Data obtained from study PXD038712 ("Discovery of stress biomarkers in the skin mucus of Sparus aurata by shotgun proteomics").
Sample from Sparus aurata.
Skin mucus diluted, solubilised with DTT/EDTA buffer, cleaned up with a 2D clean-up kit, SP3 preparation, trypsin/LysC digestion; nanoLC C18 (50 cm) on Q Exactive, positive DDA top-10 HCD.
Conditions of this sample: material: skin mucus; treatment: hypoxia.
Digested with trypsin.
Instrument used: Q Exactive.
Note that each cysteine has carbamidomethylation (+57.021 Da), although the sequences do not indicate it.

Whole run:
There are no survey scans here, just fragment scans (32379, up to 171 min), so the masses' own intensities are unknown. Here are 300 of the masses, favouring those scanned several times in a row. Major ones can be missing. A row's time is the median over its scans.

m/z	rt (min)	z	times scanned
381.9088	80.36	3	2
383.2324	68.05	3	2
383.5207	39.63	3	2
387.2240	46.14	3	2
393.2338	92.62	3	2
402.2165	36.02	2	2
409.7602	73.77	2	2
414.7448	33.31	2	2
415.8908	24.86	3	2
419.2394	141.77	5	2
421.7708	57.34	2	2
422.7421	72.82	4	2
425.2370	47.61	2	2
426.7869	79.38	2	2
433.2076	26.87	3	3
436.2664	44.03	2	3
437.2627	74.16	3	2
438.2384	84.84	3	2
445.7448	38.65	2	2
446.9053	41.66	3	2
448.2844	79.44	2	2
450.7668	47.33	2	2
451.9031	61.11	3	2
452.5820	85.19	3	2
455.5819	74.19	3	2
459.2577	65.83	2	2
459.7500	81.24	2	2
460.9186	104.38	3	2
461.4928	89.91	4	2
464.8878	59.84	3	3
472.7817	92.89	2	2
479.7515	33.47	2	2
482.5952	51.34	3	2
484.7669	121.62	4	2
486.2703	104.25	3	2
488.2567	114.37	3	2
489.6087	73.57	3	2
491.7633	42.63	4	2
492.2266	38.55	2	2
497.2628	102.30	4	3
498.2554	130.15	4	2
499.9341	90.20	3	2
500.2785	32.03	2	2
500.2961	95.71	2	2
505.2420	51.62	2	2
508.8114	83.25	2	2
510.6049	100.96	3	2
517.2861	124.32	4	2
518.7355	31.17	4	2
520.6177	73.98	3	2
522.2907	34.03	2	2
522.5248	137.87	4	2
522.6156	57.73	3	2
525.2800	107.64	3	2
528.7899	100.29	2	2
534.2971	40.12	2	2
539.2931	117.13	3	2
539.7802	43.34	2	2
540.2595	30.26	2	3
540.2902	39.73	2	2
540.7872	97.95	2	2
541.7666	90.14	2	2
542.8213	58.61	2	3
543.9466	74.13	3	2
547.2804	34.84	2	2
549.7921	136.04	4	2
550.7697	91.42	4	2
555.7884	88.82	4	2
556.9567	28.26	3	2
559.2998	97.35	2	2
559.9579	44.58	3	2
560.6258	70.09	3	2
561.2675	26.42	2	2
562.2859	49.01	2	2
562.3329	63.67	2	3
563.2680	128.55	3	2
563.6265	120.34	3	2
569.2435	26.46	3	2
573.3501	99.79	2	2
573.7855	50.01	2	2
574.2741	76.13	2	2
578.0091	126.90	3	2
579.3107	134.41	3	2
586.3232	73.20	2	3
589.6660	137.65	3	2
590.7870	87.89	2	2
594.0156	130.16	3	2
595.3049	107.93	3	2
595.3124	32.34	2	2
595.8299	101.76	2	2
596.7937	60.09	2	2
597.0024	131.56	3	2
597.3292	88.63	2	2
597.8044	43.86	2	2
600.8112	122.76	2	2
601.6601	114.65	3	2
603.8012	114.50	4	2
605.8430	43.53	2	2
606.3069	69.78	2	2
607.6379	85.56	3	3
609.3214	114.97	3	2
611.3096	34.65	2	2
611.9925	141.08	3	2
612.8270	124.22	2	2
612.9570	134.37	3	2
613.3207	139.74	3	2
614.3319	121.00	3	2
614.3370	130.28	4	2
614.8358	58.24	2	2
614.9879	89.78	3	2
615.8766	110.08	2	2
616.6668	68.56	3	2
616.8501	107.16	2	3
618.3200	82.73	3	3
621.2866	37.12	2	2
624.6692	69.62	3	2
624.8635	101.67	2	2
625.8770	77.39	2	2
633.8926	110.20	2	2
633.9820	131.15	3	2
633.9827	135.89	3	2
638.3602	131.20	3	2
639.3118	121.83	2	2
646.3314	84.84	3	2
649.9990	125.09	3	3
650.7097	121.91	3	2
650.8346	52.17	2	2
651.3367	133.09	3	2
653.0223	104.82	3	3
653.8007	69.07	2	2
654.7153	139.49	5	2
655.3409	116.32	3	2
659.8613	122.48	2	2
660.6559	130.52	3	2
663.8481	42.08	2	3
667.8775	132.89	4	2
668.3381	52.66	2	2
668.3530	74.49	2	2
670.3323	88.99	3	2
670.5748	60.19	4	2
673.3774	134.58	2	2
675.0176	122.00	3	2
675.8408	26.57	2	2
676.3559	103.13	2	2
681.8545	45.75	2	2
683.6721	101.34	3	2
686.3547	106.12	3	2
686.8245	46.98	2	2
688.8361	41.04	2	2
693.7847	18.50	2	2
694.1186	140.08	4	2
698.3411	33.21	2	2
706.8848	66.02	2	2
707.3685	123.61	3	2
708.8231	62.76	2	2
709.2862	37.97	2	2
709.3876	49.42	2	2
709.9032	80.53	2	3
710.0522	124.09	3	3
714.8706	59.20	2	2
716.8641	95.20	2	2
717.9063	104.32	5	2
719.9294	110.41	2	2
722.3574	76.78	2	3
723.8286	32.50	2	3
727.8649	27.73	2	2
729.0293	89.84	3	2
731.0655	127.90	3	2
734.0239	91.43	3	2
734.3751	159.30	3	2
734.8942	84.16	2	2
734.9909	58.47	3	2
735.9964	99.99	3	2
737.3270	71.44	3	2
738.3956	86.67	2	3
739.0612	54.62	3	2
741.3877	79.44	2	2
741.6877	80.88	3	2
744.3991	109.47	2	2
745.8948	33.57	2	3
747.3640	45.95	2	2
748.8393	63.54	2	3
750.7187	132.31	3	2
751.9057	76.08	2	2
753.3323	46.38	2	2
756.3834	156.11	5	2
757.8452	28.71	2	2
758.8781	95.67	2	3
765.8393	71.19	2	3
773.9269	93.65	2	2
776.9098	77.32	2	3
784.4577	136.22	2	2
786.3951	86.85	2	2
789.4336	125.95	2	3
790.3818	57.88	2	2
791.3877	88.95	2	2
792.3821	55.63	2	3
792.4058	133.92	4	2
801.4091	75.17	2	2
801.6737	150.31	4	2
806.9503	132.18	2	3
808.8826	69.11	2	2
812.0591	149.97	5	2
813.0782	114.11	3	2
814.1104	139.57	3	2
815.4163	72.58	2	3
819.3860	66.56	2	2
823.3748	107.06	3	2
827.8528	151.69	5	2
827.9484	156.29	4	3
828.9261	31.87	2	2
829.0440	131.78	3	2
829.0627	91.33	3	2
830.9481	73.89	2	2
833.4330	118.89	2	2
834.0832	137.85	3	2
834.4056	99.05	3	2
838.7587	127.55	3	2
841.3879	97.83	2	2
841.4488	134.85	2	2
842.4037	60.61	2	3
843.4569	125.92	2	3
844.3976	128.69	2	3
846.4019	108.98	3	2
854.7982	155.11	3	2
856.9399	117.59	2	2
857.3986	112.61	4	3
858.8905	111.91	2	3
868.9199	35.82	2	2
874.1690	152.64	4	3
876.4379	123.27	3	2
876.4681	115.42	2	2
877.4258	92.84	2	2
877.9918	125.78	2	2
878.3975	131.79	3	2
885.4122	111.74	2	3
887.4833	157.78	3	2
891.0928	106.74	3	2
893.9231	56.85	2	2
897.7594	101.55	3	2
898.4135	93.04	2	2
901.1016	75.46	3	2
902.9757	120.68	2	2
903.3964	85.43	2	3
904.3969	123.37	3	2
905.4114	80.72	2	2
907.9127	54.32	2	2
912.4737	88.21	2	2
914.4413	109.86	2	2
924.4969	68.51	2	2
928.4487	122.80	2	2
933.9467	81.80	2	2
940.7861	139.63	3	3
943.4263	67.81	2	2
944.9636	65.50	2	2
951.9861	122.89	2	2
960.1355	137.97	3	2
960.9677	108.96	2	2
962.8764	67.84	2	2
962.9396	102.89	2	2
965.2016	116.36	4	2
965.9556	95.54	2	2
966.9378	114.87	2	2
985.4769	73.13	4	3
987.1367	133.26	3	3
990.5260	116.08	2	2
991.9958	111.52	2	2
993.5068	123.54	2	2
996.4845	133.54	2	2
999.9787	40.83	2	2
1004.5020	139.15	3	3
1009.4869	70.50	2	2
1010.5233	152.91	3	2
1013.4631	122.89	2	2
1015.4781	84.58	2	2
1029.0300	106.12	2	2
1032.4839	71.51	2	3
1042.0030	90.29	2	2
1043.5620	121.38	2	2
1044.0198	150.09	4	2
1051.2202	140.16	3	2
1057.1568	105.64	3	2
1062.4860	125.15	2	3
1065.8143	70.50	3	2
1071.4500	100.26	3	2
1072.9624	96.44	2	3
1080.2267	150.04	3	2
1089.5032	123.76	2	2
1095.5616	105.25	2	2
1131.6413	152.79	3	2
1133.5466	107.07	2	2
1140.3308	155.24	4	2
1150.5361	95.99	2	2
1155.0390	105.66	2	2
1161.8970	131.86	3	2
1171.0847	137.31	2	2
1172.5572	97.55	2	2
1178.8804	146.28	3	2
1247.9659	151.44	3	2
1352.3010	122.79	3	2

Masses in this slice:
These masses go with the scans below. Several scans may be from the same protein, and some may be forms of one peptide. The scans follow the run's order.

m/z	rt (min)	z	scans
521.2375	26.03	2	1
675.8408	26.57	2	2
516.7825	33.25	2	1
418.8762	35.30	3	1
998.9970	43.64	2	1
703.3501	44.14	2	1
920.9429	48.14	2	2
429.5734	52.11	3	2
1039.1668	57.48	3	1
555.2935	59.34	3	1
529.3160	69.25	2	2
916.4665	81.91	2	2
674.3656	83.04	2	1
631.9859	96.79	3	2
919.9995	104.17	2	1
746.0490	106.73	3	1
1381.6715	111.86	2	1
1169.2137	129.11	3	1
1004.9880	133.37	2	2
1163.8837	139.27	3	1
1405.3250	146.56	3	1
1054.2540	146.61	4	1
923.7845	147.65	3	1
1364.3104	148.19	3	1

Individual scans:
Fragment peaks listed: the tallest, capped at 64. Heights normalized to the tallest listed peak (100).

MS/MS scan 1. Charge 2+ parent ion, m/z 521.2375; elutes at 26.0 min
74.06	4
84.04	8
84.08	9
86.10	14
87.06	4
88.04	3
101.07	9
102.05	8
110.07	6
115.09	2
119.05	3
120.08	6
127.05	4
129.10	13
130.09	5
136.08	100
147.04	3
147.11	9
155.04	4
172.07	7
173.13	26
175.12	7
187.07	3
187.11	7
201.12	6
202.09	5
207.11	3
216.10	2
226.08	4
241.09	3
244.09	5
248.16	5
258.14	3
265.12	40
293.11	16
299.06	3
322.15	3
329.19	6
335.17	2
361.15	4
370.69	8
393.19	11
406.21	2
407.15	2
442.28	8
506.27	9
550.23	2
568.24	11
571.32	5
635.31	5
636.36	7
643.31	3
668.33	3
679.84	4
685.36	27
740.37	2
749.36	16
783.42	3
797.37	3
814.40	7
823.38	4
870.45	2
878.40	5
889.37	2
Proposed sequence: YENELAM[Oxidation]R
Confidence: firm, 99%
Other candidates: n/a
From: Keratin 15 (krt94, A0A671TYG0) (or a close relative)
Annotated peaks: immonium E-H2O = 84.04 | immonium L/I = 86.10 | immonium N = 87.06 | immonium E = 102.05 | immonium Y = 136.08 | y1 = 175.12 | int EN-CO = 216.10 | int EN-H2O = 226.08 | int EN = 244.09 | a2 = 265.12 | b2 = 293.11 | y2 = 322.15 | y3-CH4SO = 329.19 | y3 = 393.19 | b3 = 407.15 | y4-CH4SO = 442.28 | y4 = 506.27 | y5-CH4SO = 571.32 | y5 = 635.31 | y6-CH4SO = 685.36 | y6 = 749.36 | y7-CH4SO = 814.40 | y7 = 878.40

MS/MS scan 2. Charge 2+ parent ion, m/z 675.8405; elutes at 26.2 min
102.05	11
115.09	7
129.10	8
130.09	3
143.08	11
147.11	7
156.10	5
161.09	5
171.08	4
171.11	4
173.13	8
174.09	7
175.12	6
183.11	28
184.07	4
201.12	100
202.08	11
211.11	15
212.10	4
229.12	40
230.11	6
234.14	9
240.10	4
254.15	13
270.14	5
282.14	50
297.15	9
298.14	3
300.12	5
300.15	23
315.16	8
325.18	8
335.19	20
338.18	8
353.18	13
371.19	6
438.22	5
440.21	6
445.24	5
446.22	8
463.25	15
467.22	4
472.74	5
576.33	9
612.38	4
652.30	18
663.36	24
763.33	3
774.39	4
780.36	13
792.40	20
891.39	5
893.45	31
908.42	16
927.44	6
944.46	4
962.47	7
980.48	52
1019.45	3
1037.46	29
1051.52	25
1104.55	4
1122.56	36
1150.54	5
Proposed sequence: EVAASTESLQTSK
Confidence: firm, 99%
Other candidates: n/a
From: Keratin 15 (krt94, A0A671TYG0) (or a close relative)
Annotated peaks: a1 = 102.05 | int AA-CO = 115.09 | y1-H2O = 129.10 | y1-NH3 = 130.09 | int AA = 143.08 | y1 = 147.11 | int VA = 171.11 | a2 = 201.12 | b2-H2O = 211.11 | int QT-H2O = 212.10 | b2 = 229.12 | int QT = 230.11 | y2 = 234.14 | b3-H2O = 282.14 | b3 = 300.15 | y3 = 335.19 | b4-H2O = 353.18 | b4 = 371.19 | y8-H2O++ = 438.22 | b5-H2O = 440.21 | y4-H2O = 445.24 | y4-NH3 = 446.22 | y4 = 463.25 | y5 = 576.33 | y6 = 663.36 | y7-H2O = 774.39 | y7 = 792.40 | y8 = 893.45 | y9-H2O = 962.47 | y9 = 980.48 | y10 = 1051.52 | y11-H2O = 1104.55 | y11 = 1122.56
Probable co-eluting peptide: NSIEQQGQEYR (2+, m/z 676.32): y1 = 175.12 | b2 = 202.08 | b3 = 315.16 | y2 = 338.18 | y3 = 467.22 | y5 = 652.30 | y6 = 780.36 | y7 = 908.42 | y8 = 1037.46 | y9 = 1150.54

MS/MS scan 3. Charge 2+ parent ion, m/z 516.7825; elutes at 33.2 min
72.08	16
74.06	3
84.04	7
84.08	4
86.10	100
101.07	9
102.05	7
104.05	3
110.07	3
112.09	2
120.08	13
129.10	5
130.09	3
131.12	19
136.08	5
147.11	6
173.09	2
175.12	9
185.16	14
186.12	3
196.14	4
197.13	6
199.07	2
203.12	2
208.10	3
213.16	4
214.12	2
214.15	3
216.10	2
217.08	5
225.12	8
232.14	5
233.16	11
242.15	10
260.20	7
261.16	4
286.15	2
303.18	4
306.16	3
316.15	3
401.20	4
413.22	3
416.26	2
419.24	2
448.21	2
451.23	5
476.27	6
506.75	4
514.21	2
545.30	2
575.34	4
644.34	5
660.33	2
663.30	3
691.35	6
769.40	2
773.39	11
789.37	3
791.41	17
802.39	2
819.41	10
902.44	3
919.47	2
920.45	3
Proposed sequence: LQSEVSELK
Confidence: firm, 99%
Other candidates: n/a
From: IST1 homolog (IST1, A0A671TQV3)
Annotated peaks: immonium V = 72.08 | immonium E-H2O = 84.04 | immonium K-NH3 = 84.08 | immonium L/I = 86.10 | immonium Q = 101.07 | immonium E = 102.05 | y1-H2O = 129.10 | y1-NH3 = 130.09 | y1 = 147.11 | int SE-H2O = 199.07 | a2 = 214.15 | int QS = 216.10 | int SE = 217.08 | b2-NH3 = 225.12 | b2 = 242.15 | y2 = 260.20 | int SEV = 316.15 | y8-H2O++ = 451.23 | y4 = 476.27 | y5 = 575.34 | y7 = 791.41 | y8-NH3 = 902.44 | y8 = 919.47
Probable co-eluting peptide: QLEDEIQR (2+, m/z 515.76): y1 = 175.12 | y2 = 303.18 | y3 = 416.26 | y4 = 545.30 | y5 = 660.33 | y6 = 789.37

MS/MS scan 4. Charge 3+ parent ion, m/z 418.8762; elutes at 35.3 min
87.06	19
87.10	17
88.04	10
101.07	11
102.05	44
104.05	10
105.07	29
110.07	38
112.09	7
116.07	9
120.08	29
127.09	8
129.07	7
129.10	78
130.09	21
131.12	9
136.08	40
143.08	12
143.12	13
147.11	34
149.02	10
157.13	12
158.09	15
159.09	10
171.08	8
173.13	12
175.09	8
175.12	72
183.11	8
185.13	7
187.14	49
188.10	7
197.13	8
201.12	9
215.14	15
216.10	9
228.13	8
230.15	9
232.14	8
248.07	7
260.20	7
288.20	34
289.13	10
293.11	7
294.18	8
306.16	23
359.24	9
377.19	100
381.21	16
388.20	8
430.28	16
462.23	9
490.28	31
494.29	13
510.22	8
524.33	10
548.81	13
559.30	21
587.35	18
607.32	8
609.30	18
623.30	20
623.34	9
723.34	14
Proposed sequence: TKYENELAMR
Confidence: firm, 99%
Other candidates: n/a
From: Keratin 15 (krt94, A0A671TYG0) (or a close relative)
Annotated peaks: immonium N = 87.06 | immonium E = 102.05 | immonium M = 104.05 | immonium R-NH3 = 112.09 | immonium Y = 136.08 | y1-NH3 = 158.09 | y1 = 175.12 | b3-H2O++ = 188.10 | b2 = 230.15 | y2-NH3 = 289.13 | y2 = 306.16 | y3 = 377.19 | y4 = 490.28

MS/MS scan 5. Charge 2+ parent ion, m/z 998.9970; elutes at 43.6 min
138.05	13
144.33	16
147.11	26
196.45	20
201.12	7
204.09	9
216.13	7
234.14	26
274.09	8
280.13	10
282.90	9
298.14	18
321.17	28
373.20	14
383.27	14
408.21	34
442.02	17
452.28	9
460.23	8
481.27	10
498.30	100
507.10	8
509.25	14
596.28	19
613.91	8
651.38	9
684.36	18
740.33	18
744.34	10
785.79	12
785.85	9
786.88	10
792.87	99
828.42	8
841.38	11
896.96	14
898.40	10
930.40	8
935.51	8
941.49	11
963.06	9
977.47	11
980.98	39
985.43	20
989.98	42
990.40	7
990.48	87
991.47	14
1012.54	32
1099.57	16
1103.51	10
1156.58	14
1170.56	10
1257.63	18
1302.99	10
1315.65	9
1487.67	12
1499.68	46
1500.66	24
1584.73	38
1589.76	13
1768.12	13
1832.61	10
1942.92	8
Proposed sequence: RLLDGEGSLASGTGSSTSSSK
Confidence: firm, 99%
Other candidates: n/a
From: Keratin 15 (krt94, A0A671TYG0) (or a close relative)
Annotated peaks: y1 = 147.11 | int SL = 201.12 | y2-H2O = 216.13 | y2 = 234.14 | y3 = 321.17 | b3 = 383.27 | y4 = 408.21 | b4-NH3 = 481.27 | b4 = 498.30 | y5 = 509.25 | y6 = 596.28 | b6 = 684.36 | y8 = 740.33 | b17-NH3++ = 786.88 | b8 = 828.42 | y9 = 841.38 | y10 = 898.40 | b9 = 941.49 | y11 = 985.43 | p-H2O++ = 989.98 | p-NH3++ = 990.48 | b10 = 1012.54 | b11 = 1099.57 | b12 = 1156.58 | b13 = 1257.63 | y17 = 1499.68 | b17 = 1589.76

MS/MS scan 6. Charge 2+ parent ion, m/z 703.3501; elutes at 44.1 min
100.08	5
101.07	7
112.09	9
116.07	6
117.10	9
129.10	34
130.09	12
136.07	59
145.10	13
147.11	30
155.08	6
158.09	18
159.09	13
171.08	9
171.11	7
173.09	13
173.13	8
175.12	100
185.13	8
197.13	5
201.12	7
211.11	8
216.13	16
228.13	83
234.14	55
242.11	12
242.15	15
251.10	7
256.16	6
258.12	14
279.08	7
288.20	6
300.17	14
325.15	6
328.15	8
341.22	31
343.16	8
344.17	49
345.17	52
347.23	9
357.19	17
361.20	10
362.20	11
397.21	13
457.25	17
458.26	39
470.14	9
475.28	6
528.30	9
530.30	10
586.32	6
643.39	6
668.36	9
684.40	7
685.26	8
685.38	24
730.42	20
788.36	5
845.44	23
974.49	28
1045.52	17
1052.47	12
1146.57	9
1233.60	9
Proposed sequence: ATSTAEDSLNQIR
Confidence: firm, 99%
Other candidates: n/a
From: Apolipoprotein A-IV (LOC115578371, A0A671Z2I7)
Annotated peaks: immonium Q = 101.07 | immonium R-NH3 = 112.09 | a2 = 145.10 | b2-H2O = 155.08 | y1-NH3 = 158.09 | b2 = 173.09 | y1 = 175.12 | b3-H2O = 242.11 | y2 = 288.20 | b4-H2O = 343.16 | y4 = 530.30 | y5 = 643.39 | y6 = 730.42 | y7 = 845.44 | y8 = 974.49 | y9 = 1045.52 | y10 = 1146.57 | y11 = 1233.60

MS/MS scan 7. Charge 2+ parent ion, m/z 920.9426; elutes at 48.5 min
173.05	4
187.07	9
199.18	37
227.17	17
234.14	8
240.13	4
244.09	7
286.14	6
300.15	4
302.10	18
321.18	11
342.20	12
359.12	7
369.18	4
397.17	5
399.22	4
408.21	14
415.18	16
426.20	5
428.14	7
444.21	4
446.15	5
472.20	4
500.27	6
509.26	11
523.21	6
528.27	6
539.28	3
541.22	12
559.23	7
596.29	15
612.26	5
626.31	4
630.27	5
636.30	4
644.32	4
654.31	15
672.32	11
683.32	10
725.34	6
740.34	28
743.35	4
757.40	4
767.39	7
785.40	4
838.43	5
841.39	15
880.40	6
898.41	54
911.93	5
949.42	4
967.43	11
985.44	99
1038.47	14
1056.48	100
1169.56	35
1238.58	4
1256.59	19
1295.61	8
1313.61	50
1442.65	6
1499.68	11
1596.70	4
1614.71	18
Relative to scan 5, this peptide measures about 156.11 Da lighter. Shared peaks include that scan's y4, y5, y6, y8, y9, y10, y11 and y17. Shifted by that mass: scan 5's b4 to 342.20 (b3 here), b6 to 528.27 (b5 here), b8 to 672.32 (b7 here), b9 to 785.40 (b8 here).
Proposed sequence: LLDGEGSLASGTGSSTSSSK
Confidence: firm, 99%
Other candidates: n/a
From: Keratin 15 (krt94, A0A671TYG0) (or a close relative)
Annotated peaks: int DG = 173.05 | int GE = 187.07 | a2 = 199.18 | b2 = 227.17 | y2 = 234.14 | int GEG = 244.09 | int LDG = 286.14 | int DGE = 302.10 | y3 = 321.18 | b3 = 342.20 | int DGEG = 359.12 | b4 = 399.22 | y4 = 408.21 | int LDGE = 415.18 | a5 = 500.27 | y5 = 509.26 | b5 = 528.27 | y6 = 596.29 | a7 = 644.32 | b7-H2O = 654.31 | b7 = 672.32 | y7 = 683.32 | y8 = 740.34 | a8 = 757.40 | b8-H2O = 767.39 | b8 = 785.40 | b9-H2O = 838.43 | y9 = 841.39 | y10-H2O = 880.40 | y10 = 898.41 | p-H2O++ = 911.93 | y11-H2O = 967.43 | y11 = 985.44 | y12-H2O = 1038.47 | y12 = 1056.48 | y13 = 1169.56 | y14-H2O = 1238.58 | y14 = 1256.59 | y15-H2O = 1295.61 | y15 = 1313.61 | y16 = 1442.65 | y17 = 1499.68 | y18-H2O = 1596.70 | y18 = 1614.71

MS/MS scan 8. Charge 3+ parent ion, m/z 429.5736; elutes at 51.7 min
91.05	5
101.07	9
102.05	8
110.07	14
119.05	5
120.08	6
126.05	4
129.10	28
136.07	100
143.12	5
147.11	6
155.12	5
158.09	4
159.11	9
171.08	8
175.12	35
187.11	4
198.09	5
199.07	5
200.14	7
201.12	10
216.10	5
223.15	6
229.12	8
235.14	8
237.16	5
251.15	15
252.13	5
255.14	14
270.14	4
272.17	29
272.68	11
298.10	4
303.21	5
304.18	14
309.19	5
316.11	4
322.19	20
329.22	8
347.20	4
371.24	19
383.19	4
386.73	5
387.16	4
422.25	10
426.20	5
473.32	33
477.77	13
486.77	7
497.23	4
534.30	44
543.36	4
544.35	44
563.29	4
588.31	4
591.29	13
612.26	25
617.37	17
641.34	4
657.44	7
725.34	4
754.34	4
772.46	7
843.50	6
Proposed sequence: QSVEADIAGLKR
Confidence: firm, 99%
Other candidates: n/a
From: Keratin 15 (krt94, A0A671TYG0) (or a close relative)
Annotated peaks: a1 = 101.07 | immonium E = 102.05 | y1-NH3 = 158.09 | y1 = 175.12 | b2-H2O = 198.09 | b2-NH3 = 199.07 | y3-NH3++ = 200.14 | b2 = 216.10 | y4++ = 237.16 | y5++ = 272.68 | int EAD-H2O = 298.10 | y2 = 303.21 | int EAD = 316.11 | y6++ = 329.22 | y7++ = 386.73 | y8++ = 422.25 | b4-H2O = 426.20 | y4 = 473.32 | y9-H2O++ = 477.77 | y9++ = 486.77 | b5-H2O = 497.23 | y5 = 544.35 | b6-H2O = 612.26 | y6 = 657.44 | b7-H2O = 725.34 | y7 = 772.46 | y8 = 843.50
Probable co-eluting peptide: HLAPDGYYVPR (3+, m/z 429.89): b2 = 251.15 | y2 = 272.17 | b3 = 322.19 | y3 = 371.24 | y4 = 534.30 | b6 = 591.29

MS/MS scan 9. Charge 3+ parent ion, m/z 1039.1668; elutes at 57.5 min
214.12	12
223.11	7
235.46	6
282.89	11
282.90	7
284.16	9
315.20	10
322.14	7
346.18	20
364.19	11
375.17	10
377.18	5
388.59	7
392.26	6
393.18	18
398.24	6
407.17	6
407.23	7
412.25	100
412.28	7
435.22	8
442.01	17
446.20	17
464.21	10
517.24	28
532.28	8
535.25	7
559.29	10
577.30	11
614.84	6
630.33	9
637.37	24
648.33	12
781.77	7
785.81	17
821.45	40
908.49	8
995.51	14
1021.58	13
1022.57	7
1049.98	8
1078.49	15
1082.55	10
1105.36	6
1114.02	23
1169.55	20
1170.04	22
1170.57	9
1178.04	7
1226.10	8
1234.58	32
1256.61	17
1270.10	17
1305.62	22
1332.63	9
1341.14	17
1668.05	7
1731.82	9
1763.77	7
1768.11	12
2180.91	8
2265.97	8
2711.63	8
Proposed sequence: LSYAAAALQAGGSSHTSSQASSSSSPSPQPPAK
Confidence: firm, 99%
Other candidates: n/a
From: DNA repair protein XRCC1 (xrcc1, A0A671Y943)
Annotated peaks: int AAA = 214.12 | y3 = 315.20 | int SYA = 322.14 | b3-H2O = 346.18 | b3 = 364.19 | int YAAA = 377.18 | int SYAA = 393.18 | a4 = 407.23 | y4 = 412.25 | b4 = 435.22 | b6-H2O = 559.29 | b6 = 577.30 | b7-H2O = 630.33 | y6 = 637.37 | b7 = 648.33 | y8 = 821.45 | y9 = 908.49 | y10 = 995.51 | y22++ = 1049.98 | y23++ = 1078.49 | y11 = 1082.55 | y24++ = 1114.02 | y25++ = 1178.04 | y26++ = 1234.58 | y13 = 1256.61 | y27++ = 1270.10 | y28++ = 1305.62 | y29-NH3++ = 1332.63 | y29++ = 1341.14

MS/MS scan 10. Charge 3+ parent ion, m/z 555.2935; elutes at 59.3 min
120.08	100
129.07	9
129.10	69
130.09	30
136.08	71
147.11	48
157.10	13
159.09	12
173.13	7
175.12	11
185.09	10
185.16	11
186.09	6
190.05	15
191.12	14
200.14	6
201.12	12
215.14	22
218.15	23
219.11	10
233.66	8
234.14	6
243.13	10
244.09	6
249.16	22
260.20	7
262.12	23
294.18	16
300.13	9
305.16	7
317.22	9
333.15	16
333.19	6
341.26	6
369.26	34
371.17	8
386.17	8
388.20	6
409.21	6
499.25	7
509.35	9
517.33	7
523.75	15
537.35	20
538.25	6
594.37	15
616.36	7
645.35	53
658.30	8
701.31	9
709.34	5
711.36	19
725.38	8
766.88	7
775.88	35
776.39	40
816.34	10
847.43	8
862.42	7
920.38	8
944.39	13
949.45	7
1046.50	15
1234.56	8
Proposed sequence: IEERPETYESLVAK
Confidence: good, 90%
Other candidates: n/a
From: Solute carrier family 4 member 1 adaptor protein (slc4a1ap, A0A671XXQ1)
Annotated peaks: y1-H2O = 129.10 | y1-NH3 = 130.09 | immonium Y = 136.08 | y1 = 147.11 | y2-H2O = 200.14 | y2-NH3 = 201.12 | a2 = 215.14 | y2 = 218.15 | b2 = 243.13 | y3 = 317.22 | y5 = 517.33 | y12++ = 711.36 | y13-H2O++ = 766.88 | y13++ = 775.88 | y13++ isotope = 776.39 | b10 = 1234.56

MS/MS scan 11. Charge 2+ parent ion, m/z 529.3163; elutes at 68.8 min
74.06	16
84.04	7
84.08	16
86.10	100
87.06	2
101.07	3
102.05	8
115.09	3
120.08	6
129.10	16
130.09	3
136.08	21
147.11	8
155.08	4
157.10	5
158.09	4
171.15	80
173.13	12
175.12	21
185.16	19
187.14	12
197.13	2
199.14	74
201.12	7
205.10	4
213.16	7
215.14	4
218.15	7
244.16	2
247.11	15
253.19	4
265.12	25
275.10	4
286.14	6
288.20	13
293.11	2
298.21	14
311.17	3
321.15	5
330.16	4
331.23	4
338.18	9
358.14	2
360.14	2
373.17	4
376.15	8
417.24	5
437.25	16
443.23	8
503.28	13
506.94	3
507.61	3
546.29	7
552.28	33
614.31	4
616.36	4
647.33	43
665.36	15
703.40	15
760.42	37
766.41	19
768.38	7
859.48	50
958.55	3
Proposed sequence: VVVITEELR
Confidence: firm, 99%
Other candidates: n/a
From: Keratin 15 (krt94, A0A671TYG0) (or a close relative)
Annotated peaks: immonium T = 74.06 | immonium E-H2O = 84.04 | immonium L/I = 86.10 | immonium E = 102.05 | y1-NH3 = 158.09 | a2 = 171.15 | y1 = 175.12 | int VI-CO = 185.16 | int IT-CO = 187.14 | int IT-H2O = 197.13 | b2 = 199.14 | int VI = 213.16 | int IT = 215.14 | y2 = 288.20 | b3 = 298.21 | int TEE = 360.14 | y3 = 417.24 | y4 = 546.29 | y5 = 647.33 | y6 = 760.42 | y7 = 859.48 | y8 = 958.55
Probable co-eluting peptide: IKEENPGISIGDIAK (3+, m/z 528.63): y1 = 147.11 | y2 = 218.15 | y3 = 331.23 | y5 = 503.28 | b5 = 614.31 | y6 = 616.36 | y7 = 703.40 | b7 = 768.38

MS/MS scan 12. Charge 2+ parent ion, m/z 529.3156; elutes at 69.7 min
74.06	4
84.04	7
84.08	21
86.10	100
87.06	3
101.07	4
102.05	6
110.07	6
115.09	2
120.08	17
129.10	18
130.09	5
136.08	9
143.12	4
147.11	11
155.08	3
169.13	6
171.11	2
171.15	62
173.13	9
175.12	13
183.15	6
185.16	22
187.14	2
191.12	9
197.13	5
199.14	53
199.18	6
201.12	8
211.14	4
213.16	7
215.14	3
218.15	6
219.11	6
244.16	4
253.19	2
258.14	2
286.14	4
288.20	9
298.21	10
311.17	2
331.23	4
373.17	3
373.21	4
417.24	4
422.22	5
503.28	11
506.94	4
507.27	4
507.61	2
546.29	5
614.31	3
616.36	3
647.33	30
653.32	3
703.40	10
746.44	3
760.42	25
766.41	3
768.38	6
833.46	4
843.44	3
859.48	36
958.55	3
The same precursor as scan 11. Recurring here: that scan's y1, y2, y3, y4, y5, y6, y7 and y8.
Proposed sequence: VVVITEELR
Confidence: firm, 99%
Other candidates: n/a
From: Keratin 15 (krt94, A0A671TYG0) (or a close relative)
Annotated peaks: immonium T = 74.06 | immonium E-H2O = 84.04 | immonium L/I = 86.10 | immonium E = 102.05 | a2 = 171.15 | y1 = 175.12 | int VI-CO = 185.16 | int IT-CO = 187.14 | int IT-H2O = 197.13 | b2 = 199.14 | int VI = 213.16 | int IT = 215.14 | y2 = 288.20 | b3 = 298.21 | y3 = 417.24 | y4 = 546.29 | y5 = 647.33 | y6 = 760.42 | y7 = 859.48 | y8 = 958.55

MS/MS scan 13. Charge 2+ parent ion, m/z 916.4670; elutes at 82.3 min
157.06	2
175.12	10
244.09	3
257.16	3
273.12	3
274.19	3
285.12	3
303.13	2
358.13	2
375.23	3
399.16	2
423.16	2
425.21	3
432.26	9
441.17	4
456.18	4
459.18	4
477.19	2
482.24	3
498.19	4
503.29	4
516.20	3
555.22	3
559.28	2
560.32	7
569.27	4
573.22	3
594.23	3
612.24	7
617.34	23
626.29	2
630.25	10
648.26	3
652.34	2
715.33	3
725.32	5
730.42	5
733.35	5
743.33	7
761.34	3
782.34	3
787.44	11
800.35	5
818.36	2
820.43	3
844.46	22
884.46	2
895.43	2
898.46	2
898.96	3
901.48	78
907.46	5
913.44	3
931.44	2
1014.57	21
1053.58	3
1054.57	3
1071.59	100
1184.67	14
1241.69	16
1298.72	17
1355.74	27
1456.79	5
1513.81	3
Proposed sequence: SSSGGTGGGIGLGGGLGGAGTVR
Confidence: firm, 99%
Other candidates: n/a
From: Keratin 15 (krt94, A0A671TYG0) (or a close relative)
Annotated peaks: b2-H2O = 157.06 | y1 = 175.12 | b3-H2O = 244.09 | y2-NH3 = 257.16 | int GGTG = 273.12 | y2 = 274.19 | int SGGT = 303.13 | b5-H2O = 358.13 | y3 = 375.23 | y4 = 432.26 | b6-H2O = 459.18 | b6 = 477.19 | y5 = 503.29 | b7-H2O = 516.20 | y6 = 560.32 | b8-H2O = 573.22 | y7 = 617.34 | b9-H2O = 630.25 | b9 = 648.26 | y8 = 730.42 | a10 = 733.35 | b10-H2O = 743.33 | b10 = 761.34 | y9 = 787.44 | b11-H2O = 800.35 | b11 = 818.36 | y21-H2O++ = 820.43 | y10 = 844.46 | y11-NH3 = 884.46 | y11 = 901.48 | p-H2O++ = 907.46 | b12-H2O = 913.44 | b12 = 931.44 | y12 = 1014.57 | y13-H2O = 1053.58 | y13-NH3 = 1054.57 | y13 = 1071.59 | y14 = 1184.67 | y15 = 1241.69 | y16 = 1298.72 | y17 = 1355.74 | y18 = 1456.79 | y19 = 1513.81

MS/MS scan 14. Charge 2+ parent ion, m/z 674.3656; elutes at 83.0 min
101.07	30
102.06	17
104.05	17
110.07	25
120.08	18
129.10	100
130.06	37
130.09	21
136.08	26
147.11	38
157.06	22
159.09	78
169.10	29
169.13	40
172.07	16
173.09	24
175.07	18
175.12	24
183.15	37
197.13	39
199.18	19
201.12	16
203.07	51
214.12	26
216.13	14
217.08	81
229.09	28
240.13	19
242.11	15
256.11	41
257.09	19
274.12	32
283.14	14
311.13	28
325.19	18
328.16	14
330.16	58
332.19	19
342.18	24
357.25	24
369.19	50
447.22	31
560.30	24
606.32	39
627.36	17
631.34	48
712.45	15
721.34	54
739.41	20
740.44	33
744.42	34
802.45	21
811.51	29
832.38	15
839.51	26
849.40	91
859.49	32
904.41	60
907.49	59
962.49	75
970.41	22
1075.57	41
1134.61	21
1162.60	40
Proposed sequence: VNGGIYLAIDNAK
Confidence: firm, 99%
Other candidates: n/a
From: Keratin 15 (krt94, A0A671TYG0) (or a close relative)
Annotated peaks: y1-H2O = 129.10 | y1-NH3 = 130.09 | immonium Y = 136.08 | y1 = 147.11 | y2-NH3 = 201.12 | b2 = 214.12 | b4-NH3 = 311.13 | b4 = 328.16 | y3 = 332.19 | y4 = 447.22 | y5 = 560.30 | y6 = 631.34 | y7 = 744.42 | y8 = 907.49 | y11 = 1134.61
Probable co-eluting peptide: WSLLQDQTTTR (2+, m/z 674.85): y1 = 175.12 | b2 = 274.12 | y5 = 606.32 | y6 = 721.34 | y7 = 849.40 | y8 = 962.49 | y9 = 1075.57 | y10 = 1162.60

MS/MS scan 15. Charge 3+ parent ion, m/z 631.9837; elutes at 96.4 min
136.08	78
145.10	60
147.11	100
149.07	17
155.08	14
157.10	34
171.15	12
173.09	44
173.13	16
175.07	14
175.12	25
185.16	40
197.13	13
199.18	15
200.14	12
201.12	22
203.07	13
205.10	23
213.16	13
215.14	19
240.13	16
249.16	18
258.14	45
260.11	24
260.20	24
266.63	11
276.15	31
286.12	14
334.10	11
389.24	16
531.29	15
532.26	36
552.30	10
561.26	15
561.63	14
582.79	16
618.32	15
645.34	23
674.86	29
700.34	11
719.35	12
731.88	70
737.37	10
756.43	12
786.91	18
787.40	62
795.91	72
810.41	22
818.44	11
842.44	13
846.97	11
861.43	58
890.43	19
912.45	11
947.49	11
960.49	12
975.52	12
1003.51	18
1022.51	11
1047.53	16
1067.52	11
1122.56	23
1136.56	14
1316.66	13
Proposed sequence: ATMQNLNDRLANYLEK
Confidence: good, 90%
Other candidates: n/a
From: Keratin 15 (krt94, A0A671TYG0) (or a close relative)
Annotated peaks: immonium Y = 136.08 | a2 = 145.10 | y1 = 147.11 | b2-H2O = 155.08 | b2 = 173.09 | y2-H2O = 258.14 | int MQ = 260.11 | y2 = 276.15 | b3-H2O = 286.12 | y3 = 389.24 | y4 = 552.30 | y10++ = 618.32 | y11++ = 674.86 | y12++ = 731.88 | y13-H2O++ = 786.91 | y13-NH3++ = 787.40 | y13++ = 795.91 | y14++ = 861.43

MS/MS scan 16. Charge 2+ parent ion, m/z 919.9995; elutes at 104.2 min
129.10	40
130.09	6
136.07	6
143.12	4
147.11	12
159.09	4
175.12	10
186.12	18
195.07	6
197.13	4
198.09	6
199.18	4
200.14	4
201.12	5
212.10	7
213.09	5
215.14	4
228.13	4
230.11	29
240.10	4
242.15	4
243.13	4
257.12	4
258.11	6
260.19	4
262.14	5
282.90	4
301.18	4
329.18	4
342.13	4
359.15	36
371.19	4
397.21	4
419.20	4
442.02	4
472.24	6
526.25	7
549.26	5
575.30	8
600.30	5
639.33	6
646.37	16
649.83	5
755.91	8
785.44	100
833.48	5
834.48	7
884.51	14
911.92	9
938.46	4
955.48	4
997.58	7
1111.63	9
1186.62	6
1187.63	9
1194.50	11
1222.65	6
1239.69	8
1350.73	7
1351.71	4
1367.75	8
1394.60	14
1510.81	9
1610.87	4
Proposed sequence: TQEIQQNLVPLGEELK
Confidence: firm, 99%
Other candidates: n/a
From: Apolipoprotein A-IV (LOC115578371, A0A671Z2I7)
Annotated peaks: y1-H2O = 129.10 | y1-NH3 = 130.09 | y1 = 147.11 | int VP = 197.13 | int NL-CO = 200.14 | b2-H2O = 212.10 | b2-NH3 = 213.09 | int EI-CO = 215.14 | int NL = 228.13 | b2 = 230.11 | int QE-H2O = 240.10 | int IQ = 242.15 | int EI = 243.13 | int QQ = 257.12 | int QE = 258.11 | y2 = 260.19 | b3-NH3 = 342.13 | b3 = 359.15 | int QEI = 371.19 | int PLGE = 397.21 | b4 = 472.24 | int PLGEE = 526.25 | y5 = 575.30 | b5 = 600.30 | int PLGEEL = 639.33 | y7 = 785.44 | y8 = 884.51 | b8-NH3 = 938.46 | b8 = 955.48 | y9 = 997.58 | y10 = 1111.63 | y11-NH3 = 1222.65 | y11 = 1239.69 | y12 = 1367.75

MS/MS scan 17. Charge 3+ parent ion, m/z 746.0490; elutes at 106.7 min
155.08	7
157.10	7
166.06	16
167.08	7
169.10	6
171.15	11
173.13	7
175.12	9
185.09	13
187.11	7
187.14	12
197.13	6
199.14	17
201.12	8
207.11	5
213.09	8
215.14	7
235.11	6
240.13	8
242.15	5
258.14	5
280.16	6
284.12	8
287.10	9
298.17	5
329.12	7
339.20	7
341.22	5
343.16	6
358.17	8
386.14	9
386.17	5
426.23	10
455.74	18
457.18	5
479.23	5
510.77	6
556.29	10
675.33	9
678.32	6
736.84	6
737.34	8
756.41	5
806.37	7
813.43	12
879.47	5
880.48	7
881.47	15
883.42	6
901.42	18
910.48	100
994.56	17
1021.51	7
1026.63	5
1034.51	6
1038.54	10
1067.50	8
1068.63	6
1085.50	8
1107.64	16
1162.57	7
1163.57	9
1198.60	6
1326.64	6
Proposed sequence: VKDESPSSAPSLQPGSLFFSR
Confidence: good, 90%
Other candidates: n/a
From: DNA repair protein XRCC1 (xrcc1, A0A671Y943)
Annotated peaks: y1 = 175.12 | int GSL-H2O = 240.13 | int GSL = 258.14 | int PSL-H2O = 280.16 | int PSL = 298.17 | int LQP = 339.20 | int PSSA = 343.16 | int PSLQ = 426.23 | y8++ = 455.74 | y9-H2O++ = 510.77 | y4 = 556.29 | y6 = 756.41 | y7 = 813.43 | b9-H2O = 883.42 | b9 = 901.42 | y8 = 910.48 | y9-NH3 = 1021.51 | y9 = 1038.54 | b11-H2O = 1067.50 | b11 = 1085.50 | b12 = 1198.60 | b13 = 1326.64

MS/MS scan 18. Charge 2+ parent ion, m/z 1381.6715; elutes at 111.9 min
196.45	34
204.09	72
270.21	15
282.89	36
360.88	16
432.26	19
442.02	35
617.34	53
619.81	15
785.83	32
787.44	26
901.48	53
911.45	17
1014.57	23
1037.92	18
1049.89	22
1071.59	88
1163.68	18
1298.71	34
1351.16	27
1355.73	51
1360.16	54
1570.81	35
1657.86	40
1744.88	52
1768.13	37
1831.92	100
Proposed sequence: TSTSYSFRSSSGGTGGGIGLGGGLGGAGTVR picked at isotope +1
Confidence: good, 90%
Other candidates: n/a
From: Keratin 15 (krt94, A0A671TYG0) (or a close relative)
Annotated peaks: y4 = 432.26 | y7 = 617.34 | y9 = 787.44 | y11 = 901.48 | y12 = 1014.57 | y13 = 1071.59 | y16 = 1298.71 | y17 = 1355.73 | y20 = 1570.81 | y21 = 1657.86 | y22 = 1744.88 | y23 = 1831.92

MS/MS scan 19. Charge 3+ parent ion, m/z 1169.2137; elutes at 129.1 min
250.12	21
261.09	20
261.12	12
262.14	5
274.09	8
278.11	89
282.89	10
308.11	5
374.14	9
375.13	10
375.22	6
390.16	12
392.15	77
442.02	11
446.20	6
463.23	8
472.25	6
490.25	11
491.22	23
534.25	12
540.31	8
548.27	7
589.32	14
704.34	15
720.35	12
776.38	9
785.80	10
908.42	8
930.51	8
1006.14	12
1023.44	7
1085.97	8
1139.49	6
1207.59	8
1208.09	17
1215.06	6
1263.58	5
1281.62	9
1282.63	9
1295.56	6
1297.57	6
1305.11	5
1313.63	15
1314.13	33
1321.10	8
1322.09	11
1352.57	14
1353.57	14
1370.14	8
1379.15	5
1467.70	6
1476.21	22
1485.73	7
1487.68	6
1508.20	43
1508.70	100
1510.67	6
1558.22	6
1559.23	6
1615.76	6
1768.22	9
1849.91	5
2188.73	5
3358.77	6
Proposed sequence: NYNVPYEPDAM[Oxidation]VRPEVSPGEEADLIDVDLDK
Confidence: good, 90%
Other candidates: n/a
From: IST1 homolog (IST1, A0A671TQV3)
Annotated peaks: a2 = 250.12 | b2-NH3 = 261.09 | int PY = 261.12 | y2 = 262.14 | b2 = 278.11 | b3-H2O = 374.14 | b3-NH3 = 375.13 | y3 = 375.22 | int PYE = 390.16 | b3 = 392.15 | a4 = 463.23 | y4 = 490.25 | b4 = 491.22 | y5 = 589.32 | y6 = 704.34 | y8 = 930.51 | y22++ = 1207.59 | y22++ isotope = 1208.09 | y24-CH4SO++ = 1281.62 | y24-NH3++ = 1305.11 | y24++ = 1313.63 | y24++ isotope = 1314.13 | y27-CH4SO++ = 1476.21 | y27++ = 1508.20 | y27++ isotope = 1508.70 | y15 = 1615.76

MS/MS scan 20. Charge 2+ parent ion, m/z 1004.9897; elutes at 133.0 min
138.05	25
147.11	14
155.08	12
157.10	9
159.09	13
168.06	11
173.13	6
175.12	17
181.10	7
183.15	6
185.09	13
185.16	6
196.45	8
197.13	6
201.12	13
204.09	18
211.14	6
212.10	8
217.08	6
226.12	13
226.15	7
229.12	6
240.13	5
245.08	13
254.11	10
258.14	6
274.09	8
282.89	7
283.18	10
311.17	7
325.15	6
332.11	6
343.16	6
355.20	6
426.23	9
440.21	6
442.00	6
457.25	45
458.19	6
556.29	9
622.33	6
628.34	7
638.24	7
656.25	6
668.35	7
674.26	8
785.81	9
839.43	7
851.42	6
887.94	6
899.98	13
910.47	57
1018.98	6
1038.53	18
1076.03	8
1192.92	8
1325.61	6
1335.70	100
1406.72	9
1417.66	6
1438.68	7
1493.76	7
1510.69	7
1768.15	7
Against scan 17, this peptide measures about 227.16 Da lighter. Shared peaks include that scan's y1, y4, y8 and y9. Shifted by that mass: scan 17's b9 to 674.26 (b7 here).
Proposed sequence: DESPSSAPSLQPGSLFFSR
Confidence: good, 90%
Other candidates: n/a
From: DNA repair protein XRCC1 (xrcc1, A0A671Y943)
Annotated peaks: y1 = 175.12 | a2 = 217.08 | int GSL-H2O = 240.13 | b2 = 245.08 | int GSL = 258.14 | b3 = 332.11 | int PSSA = 343.16 | int PGSL = 355.20 | int PSLQ = 426.23 | int PSSAP = 440.21 | y4 = 556.29 | b7-H2O = 656.25 | y12++ = 668.35 | b7 = 674.26 | y16++ = 839.43 | y8 = 910.47 | y9 = 1038.53 | y12 = 1335.70 | y13 = 1406.72 | y14 = 1493.76

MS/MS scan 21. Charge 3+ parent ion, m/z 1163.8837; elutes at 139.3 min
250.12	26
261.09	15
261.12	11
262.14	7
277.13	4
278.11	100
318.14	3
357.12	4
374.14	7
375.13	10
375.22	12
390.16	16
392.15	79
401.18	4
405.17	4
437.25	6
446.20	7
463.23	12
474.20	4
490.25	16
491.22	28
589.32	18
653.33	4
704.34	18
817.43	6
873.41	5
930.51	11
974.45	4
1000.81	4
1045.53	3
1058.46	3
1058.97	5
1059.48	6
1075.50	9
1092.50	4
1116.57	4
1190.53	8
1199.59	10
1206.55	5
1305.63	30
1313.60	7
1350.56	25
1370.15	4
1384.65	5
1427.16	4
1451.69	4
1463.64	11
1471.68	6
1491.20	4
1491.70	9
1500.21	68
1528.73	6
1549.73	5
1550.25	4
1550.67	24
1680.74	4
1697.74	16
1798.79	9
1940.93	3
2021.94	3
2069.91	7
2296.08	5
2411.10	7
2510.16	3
Relative to scan 19, the neutral mass is about 15.99 Da lighter. Recurring here: that scan's b3, b4, y2, y3, y4, y5, y6 and y8. Shifted by that mass, divided by the ion's charge: scan 19's y22++ to 1199.59, y24++ to 1305.63, y27++ to 1500.21.
Proposed sequence: NYNVPYEPDAMVRPEVSPGEEADLIDVDLDK
Confidence: firm, 99%
Other candidates: n/a
From: IST1 homolog (IST1, A0A671TQV3)
Annotated peaks: a2 = 250.12 | b2-NH3 = 261.09 | int PY = 261.12 | y2 = 262.14 | b2 = 278.11 | b3-H2O = 374.14 | b3-NH3 = 375.13 | y3 = 375.22 | int PYE = 390.16 | b3 = 392.15 | a4 = 463.23 | b4-NH3 = 474.20 | y4 = 490.25 | b4 = 491.22 | y5 = 589.32 | y6 = 704.34 | y7 = 817.43 | y8 = 930.51 | y9 = 1045.53 | y10 = 1116.57 | y22++ = 1199.59 | y24++ = 1305.63 | y25++ = 1370.15 | y26++ = 1451.69 | y27-H2O++ = 1491.20 | y27-H2O++ isotope = 1491.70 | y27++ = 1500.21 | y14 = 1528.73 | y18 = 1940.93

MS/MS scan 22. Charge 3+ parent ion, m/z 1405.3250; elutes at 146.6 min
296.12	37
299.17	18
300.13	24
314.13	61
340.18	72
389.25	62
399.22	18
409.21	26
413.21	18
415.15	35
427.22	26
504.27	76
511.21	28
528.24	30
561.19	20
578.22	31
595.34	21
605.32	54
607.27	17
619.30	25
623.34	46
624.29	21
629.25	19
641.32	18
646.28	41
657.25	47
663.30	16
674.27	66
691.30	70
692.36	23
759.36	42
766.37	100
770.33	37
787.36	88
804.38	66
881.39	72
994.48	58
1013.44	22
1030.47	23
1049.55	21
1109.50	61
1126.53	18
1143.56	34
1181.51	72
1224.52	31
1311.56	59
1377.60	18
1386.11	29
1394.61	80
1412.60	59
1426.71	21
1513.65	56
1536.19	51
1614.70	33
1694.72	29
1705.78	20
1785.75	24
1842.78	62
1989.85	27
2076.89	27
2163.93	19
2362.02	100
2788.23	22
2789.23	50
Proposed sequence: IYDNNALPELPSVPDTLPTSSFGGNTTTSDDIDFDDLTR
Confidence: firm, 99%
Other candidates: n/a
From: IST1 homolog (IST1, A0A671TQV3)
Annotated peaks: int PDT-H2O = 296.12 | int NAL = 299.17 | int NNA = 300.13 | int PDT = 314.13 | int LPE = 340.18 | y3 = 389.25 | int LPTS = 399.22 | int NNAL = 413.21 | int DNNA = 415.15 | int ELPS = 427.22 | y4 = 504.27 | y5 = 619.30 | int PELPSV = 623.34 | a6 = 663.30 | b6-NH3 = 674.27 | b6 = 691.30 | y6 = 766.37 | b7-NH3 = 787.36 | b7 = 804.38 | y7 = 881.39 | y8 = 994.48 | b9-NH3 = 1013.44 | b9 = 1030.47 | y9 = 1109.50 | b10-NH3 = 1126.53 | b10 = 1143.56 | y22++ = 1181.51 | y10 = 1224.52 | y11 = 1311.56 | y26-NH3++ = 1386.11 | y26++ = 1394.61 | y12 = 1412.60 | b13 = 1426.71 | y13 = 1513.65 | y29++ = 1536.19 | y14 = 1614.70 | y32++ = 1705.78 | y16 = 1785.75 | y17 = 1842.78 | y18 = 1989.85 | y19 = 2076.89 | y20 = 2163.93 | y22 = 2362.02 | y26 = 2788.23 | y26 isotope = 2789.23

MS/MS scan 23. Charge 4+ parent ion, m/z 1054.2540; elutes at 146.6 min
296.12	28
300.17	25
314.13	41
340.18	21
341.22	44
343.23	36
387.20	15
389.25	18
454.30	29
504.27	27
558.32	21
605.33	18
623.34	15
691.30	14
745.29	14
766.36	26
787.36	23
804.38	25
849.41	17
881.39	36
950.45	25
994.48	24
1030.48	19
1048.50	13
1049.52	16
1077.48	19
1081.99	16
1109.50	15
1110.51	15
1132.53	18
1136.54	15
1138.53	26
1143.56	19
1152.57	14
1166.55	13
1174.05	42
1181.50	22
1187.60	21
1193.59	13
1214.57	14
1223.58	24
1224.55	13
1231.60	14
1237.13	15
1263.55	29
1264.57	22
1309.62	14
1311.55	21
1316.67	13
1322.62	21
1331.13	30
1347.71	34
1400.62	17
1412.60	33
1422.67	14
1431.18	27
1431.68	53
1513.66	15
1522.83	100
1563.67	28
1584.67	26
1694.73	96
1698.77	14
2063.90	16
Same neutral mass as scan 22, in a different charge state and at about the same time. Recurring here: that scan's y6, y7, y8, y9, y11, y12, y13 and y22++.
Proposed sequence: IYDNNALPELPSVPDTLPTSSFGGNTTTSDDIDFDDLTR
Confidence: good, 90%
Other candidates: n/a
From: IST1 homolog (IST1, A0A671TQV3)
Annotated peaks: int PDT-H2O = 296.12 | int PDT = 314.13 | int LPE = 340.18 | y3 = 389.25 | y4 = 504.27 | int PELPSV = 623.34 | b6 = 691.30 | y6 = 766.36 | b7-NH3 = 787.36 | b7 = 804.38 | y7 = 881.39 | y8 = 994.48 | b9 = 1030.48 | y9 = 1109.50 | y9 isotope = 1110.51 | b10 = 1143.56 | y22++ = 1181.50 | b11-NH3 = 1223.58 | b12-H2O = 1309.62 | y11 = 1311.55 | y12 = 1412.60 | y13 = 1513.66
Probable co-eluting peptide: WISLNTVALVTDNAVYHWSMEGDSQPVK (3+, m/z 1054.19): b2 = 300.17 | y3 = 343.23 | b3 = 387.20 | y5 = 558.32 | y10 = 1077.48 | y12 = 1400.62 | y13 = 1563.67 | y18 = 2063.90

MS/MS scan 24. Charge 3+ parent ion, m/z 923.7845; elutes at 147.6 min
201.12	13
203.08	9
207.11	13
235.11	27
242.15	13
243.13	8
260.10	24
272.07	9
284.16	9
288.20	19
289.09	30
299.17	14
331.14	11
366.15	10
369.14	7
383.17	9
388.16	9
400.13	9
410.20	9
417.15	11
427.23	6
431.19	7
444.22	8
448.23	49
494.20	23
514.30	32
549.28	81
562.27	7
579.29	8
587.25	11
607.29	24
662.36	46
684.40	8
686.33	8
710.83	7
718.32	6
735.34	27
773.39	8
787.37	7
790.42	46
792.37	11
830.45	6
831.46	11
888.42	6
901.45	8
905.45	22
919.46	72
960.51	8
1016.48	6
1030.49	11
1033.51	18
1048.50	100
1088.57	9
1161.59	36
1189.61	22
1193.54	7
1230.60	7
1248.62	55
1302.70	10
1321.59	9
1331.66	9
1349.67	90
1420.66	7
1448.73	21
Proposed sequence: YAMQLQGLQCQVTSLEEQLTCLR
Confidence: firm, 99%
Other candidates: n/a
From: Keratin 15 (krt94, A0A671TYG0) (or a close relative)
Annotated peaks: int VT = 201.12 | int AM = 203.08 | a2 = 207.11 | b2 = 235.11 | int QL = 242.15 | int LE = 243.13 | int MQ = 260.10 | y2 = 288.20 | int QC = 289.09 | int LQG = 299.17 | int AMQ = 331.14 | b3 = 366.15 | int CQV = 388.16 | int QCQ = 417.15 | int QLQG = 427.23 | int AMQL = 444.22 | y3 = 448.23 | b4 = 494.20 | y4 = 549.28 | a5 = 579.29 | b5 = 607.29 | y5 = 662.36 | b6-NH3 = 718.32 | b6 = 735.34 | y6-NH3 = 773.39 | y6 = 790.42 | b7 = 792.37 | b8-NH3 = 888.42 | y7-H2O = 901.45 | b8 = 905.45 | y7 = 919.46 | b9-NH3 = 1016.48 | y8-H2O = 1030.49 | b9 = 1033.51 | y8 = 1048.50 | y9 = 1161.59 | b10 = 1193.54 | y10-H2O = 1230.60 | y10 = 1248.62 | b11 = 1321.59 | y11-H2O = 1331.66 | y11 = 1349.67 | b12 = 1420.66 | y12 = 1448.73

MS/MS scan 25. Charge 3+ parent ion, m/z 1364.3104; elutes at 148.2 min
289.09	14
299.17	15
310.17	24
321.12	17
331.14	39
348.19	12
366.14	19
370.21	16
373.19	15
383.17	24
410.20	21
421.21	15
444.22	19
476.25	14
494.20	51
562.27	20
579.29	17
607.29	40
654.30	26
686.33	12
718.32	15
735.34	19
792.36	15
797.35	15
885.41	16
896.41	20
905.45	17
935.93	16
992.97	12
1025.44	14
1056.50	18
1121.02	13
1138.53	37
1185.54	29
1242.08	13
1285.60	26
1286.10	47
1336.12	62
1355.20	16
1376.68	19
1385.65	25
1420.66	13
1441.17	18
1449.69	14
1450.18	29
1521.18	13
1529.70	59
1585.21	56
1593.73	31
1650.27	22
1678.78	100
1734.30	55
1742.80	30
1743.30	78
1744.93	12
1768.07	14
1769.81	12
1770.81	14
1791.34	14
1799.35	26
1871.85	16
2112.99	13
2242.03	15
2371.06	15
Relative to scan 24, the neutral mass is about 1321.58 Da heavier. The peaks in common include scan 24's b3, b4, b5, b6, b7, b8 and b12. Shifted by that mass: scan 24's y3 to 1769.81 (y14 here).
Proposed sequence: YAMQLQGLQCQVTSLEEQLTCLRSDIENQSQEYK
Confidence: firm, 99%
Other candidates: n/a
From: Keratin 15 (krt94, A0A671TYG0) (or a close relative)
Annotated peaks: int QC = 289.09 | int LQG = 299.17 | y2 = 310.17 | int AMQ = 331.14 | b3 = 366.14 | int QLQ = 370.21 | int MQL = 373.19 | y6-NH3++ = 383.17 | y3-H2O = 421.21 | int AMQL = 444.22 | b4 = 494.20 | a5 = 579.29 | b5 = 607.29 | y5 = 654.30 | b6-NH3 = 718.32 | b6 = 735.34 | b7 = 792.36 | y14++ = 885.41 | y7 = 896.41 | b8 = 905.45 | y15++ = 935.93 | y8 = 1025.44 | y17++ = 1056.50 | y18++ = 1121.02 | y9 = 1138.53 | y19++ = 1185.54 | y20++ = 1242.08 | y21++ = 1285.60 | y21++ isotope = 1286.10 | y22++ = 1336.12 | y23++ = 1385.65 | b12 = 1420.66 | y24-NH3++ = 1441.17 | y24++ = 1449.69 | y24++ isotope = 1450.18 | y25-NH3++ = 1521.18 | y25++ = 1529.70 | y26-NH3++ = 1585.21 | y26++ = 1593.73 | y27++ = 1650.27 | y28++ = 1678.78 | y29-NH3++ = 1734.30 | y29++ = 1742.80 | y29++ isotope = 1743.30 | y14 = 1769.81 | y14 isotope = 1770.81 | y30++ = 1799.35

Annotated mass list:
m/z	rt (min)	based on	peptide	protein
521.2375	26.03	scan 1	YENELAM[Oxidation]R	krt94 (or a close relative)
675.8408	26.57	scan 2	EVAASTESLQTSK	krt94 (or a close relative)
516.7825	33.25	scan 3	LQSEVSELK	IST1
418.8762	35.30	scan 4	TKYENELAMR	krt94 (or a close relative)
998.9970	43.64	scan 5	RLLDGEGSLASGTGSSTSSSK	krt94 (or a close relative)
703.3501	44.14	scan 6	ATSTAEDSLNQIR	Apolipoprotein A-IV (A0A671Z2I7)
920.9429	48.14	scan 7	LLDGEGSLASGTGSSTSSSK	krt94 (or a close relative)
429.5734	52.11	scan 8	QSVEADIAGLKR	krt94 (or a close relative)
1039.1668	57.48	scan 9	LSYAAAALQAGGSSHTSSQASSSSSPSPQPPAK	xrcc1
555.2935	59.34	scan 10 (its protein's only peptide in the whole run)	IEERPETYESLVAK	slc4a1ap (rests on one peptide)
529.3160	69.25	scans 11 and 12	VVVITEELR	krt94 (or a close relative)
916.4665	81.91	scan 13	SSSGGTGGGIGLGGGLGGAGTVR	krt94 (or a close relative)
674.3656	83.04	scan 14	VNGGIYLAIDNAK	krt94 (or a close relative)
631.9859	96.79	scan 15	ATMQNLNDRLANYLEK	krt94 (or a close relative)
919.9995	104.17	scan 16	TQEIQQNLVPLGEELK	Apolipoprotein A-IV (A0A671Z2I7)
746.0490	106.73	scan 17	VKDESPSSAPSLQPGSLFFSR	xrcc1
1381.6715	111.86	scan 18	TSTSYSFRSSSGGTGGGIGLGGGLGGAGTVR picked at isotope +1	krt94 (or a close relative)
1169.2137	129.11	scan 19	NYNVPYEPDAM[Oxidation]VRPEVSPGEEADLIDVDLDK	IST1
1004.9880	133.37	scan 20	DESPSSAPSLQPGSLFFSR	xrcc1
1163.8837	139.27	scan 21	NYNVPYEPDAMVRPEVSPGEEADLIDVDLDK	IST1
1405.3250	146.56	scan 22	IYDNNALPELPSVPDTLPTSSFGGNTTTSDDIDFDDLTR	IST1
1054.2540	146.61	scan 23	IYDNNALPELPSVPDTLPTSSFGGNTTTSDDIDFDDLTR	IST1
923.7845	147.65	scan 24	YAMQLQGLQCQVTSLEEQLTCLR	krt94 (or a close relative)
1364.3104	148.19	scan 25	YAMQLQGLQCQVTSLEEQLTCLRSDIENQSQEYK	krt94 (or a close relative)

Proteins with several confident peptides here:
- Scans 1, 2, 4, 5, 7, 8, 11, 12, 13, 14, 15, 18, 24 and 25: 13 peptides of Keratin 15 (krt94, A0A671TYG0). These scans cover residues 5-35, 116-131, 181-193, 201-222, 315-327, 365-398 and 416-445 of its 457 residues.
- Scans 3, 19, 21, 22 and 23: 3 peptides of IST1 homolog (IST1, A0A671TQV3). These scans cover residues 110-118, 172-202 and 300-338 of its 347 residues.
- Scans 6 and 16: 2 peptides of Apolipoprotein A-IV (LOC115578371, A0A671Z2I7). These scans cover residues 43-55 and 215-230 of its 256 residues.
- Scans 9, 17 and 20: 3 peptides of DNA repair protein XRCC1 (xrcc1, A0A671Y943). These scans cover residues 173-193 and 212-244 of its 628 residues.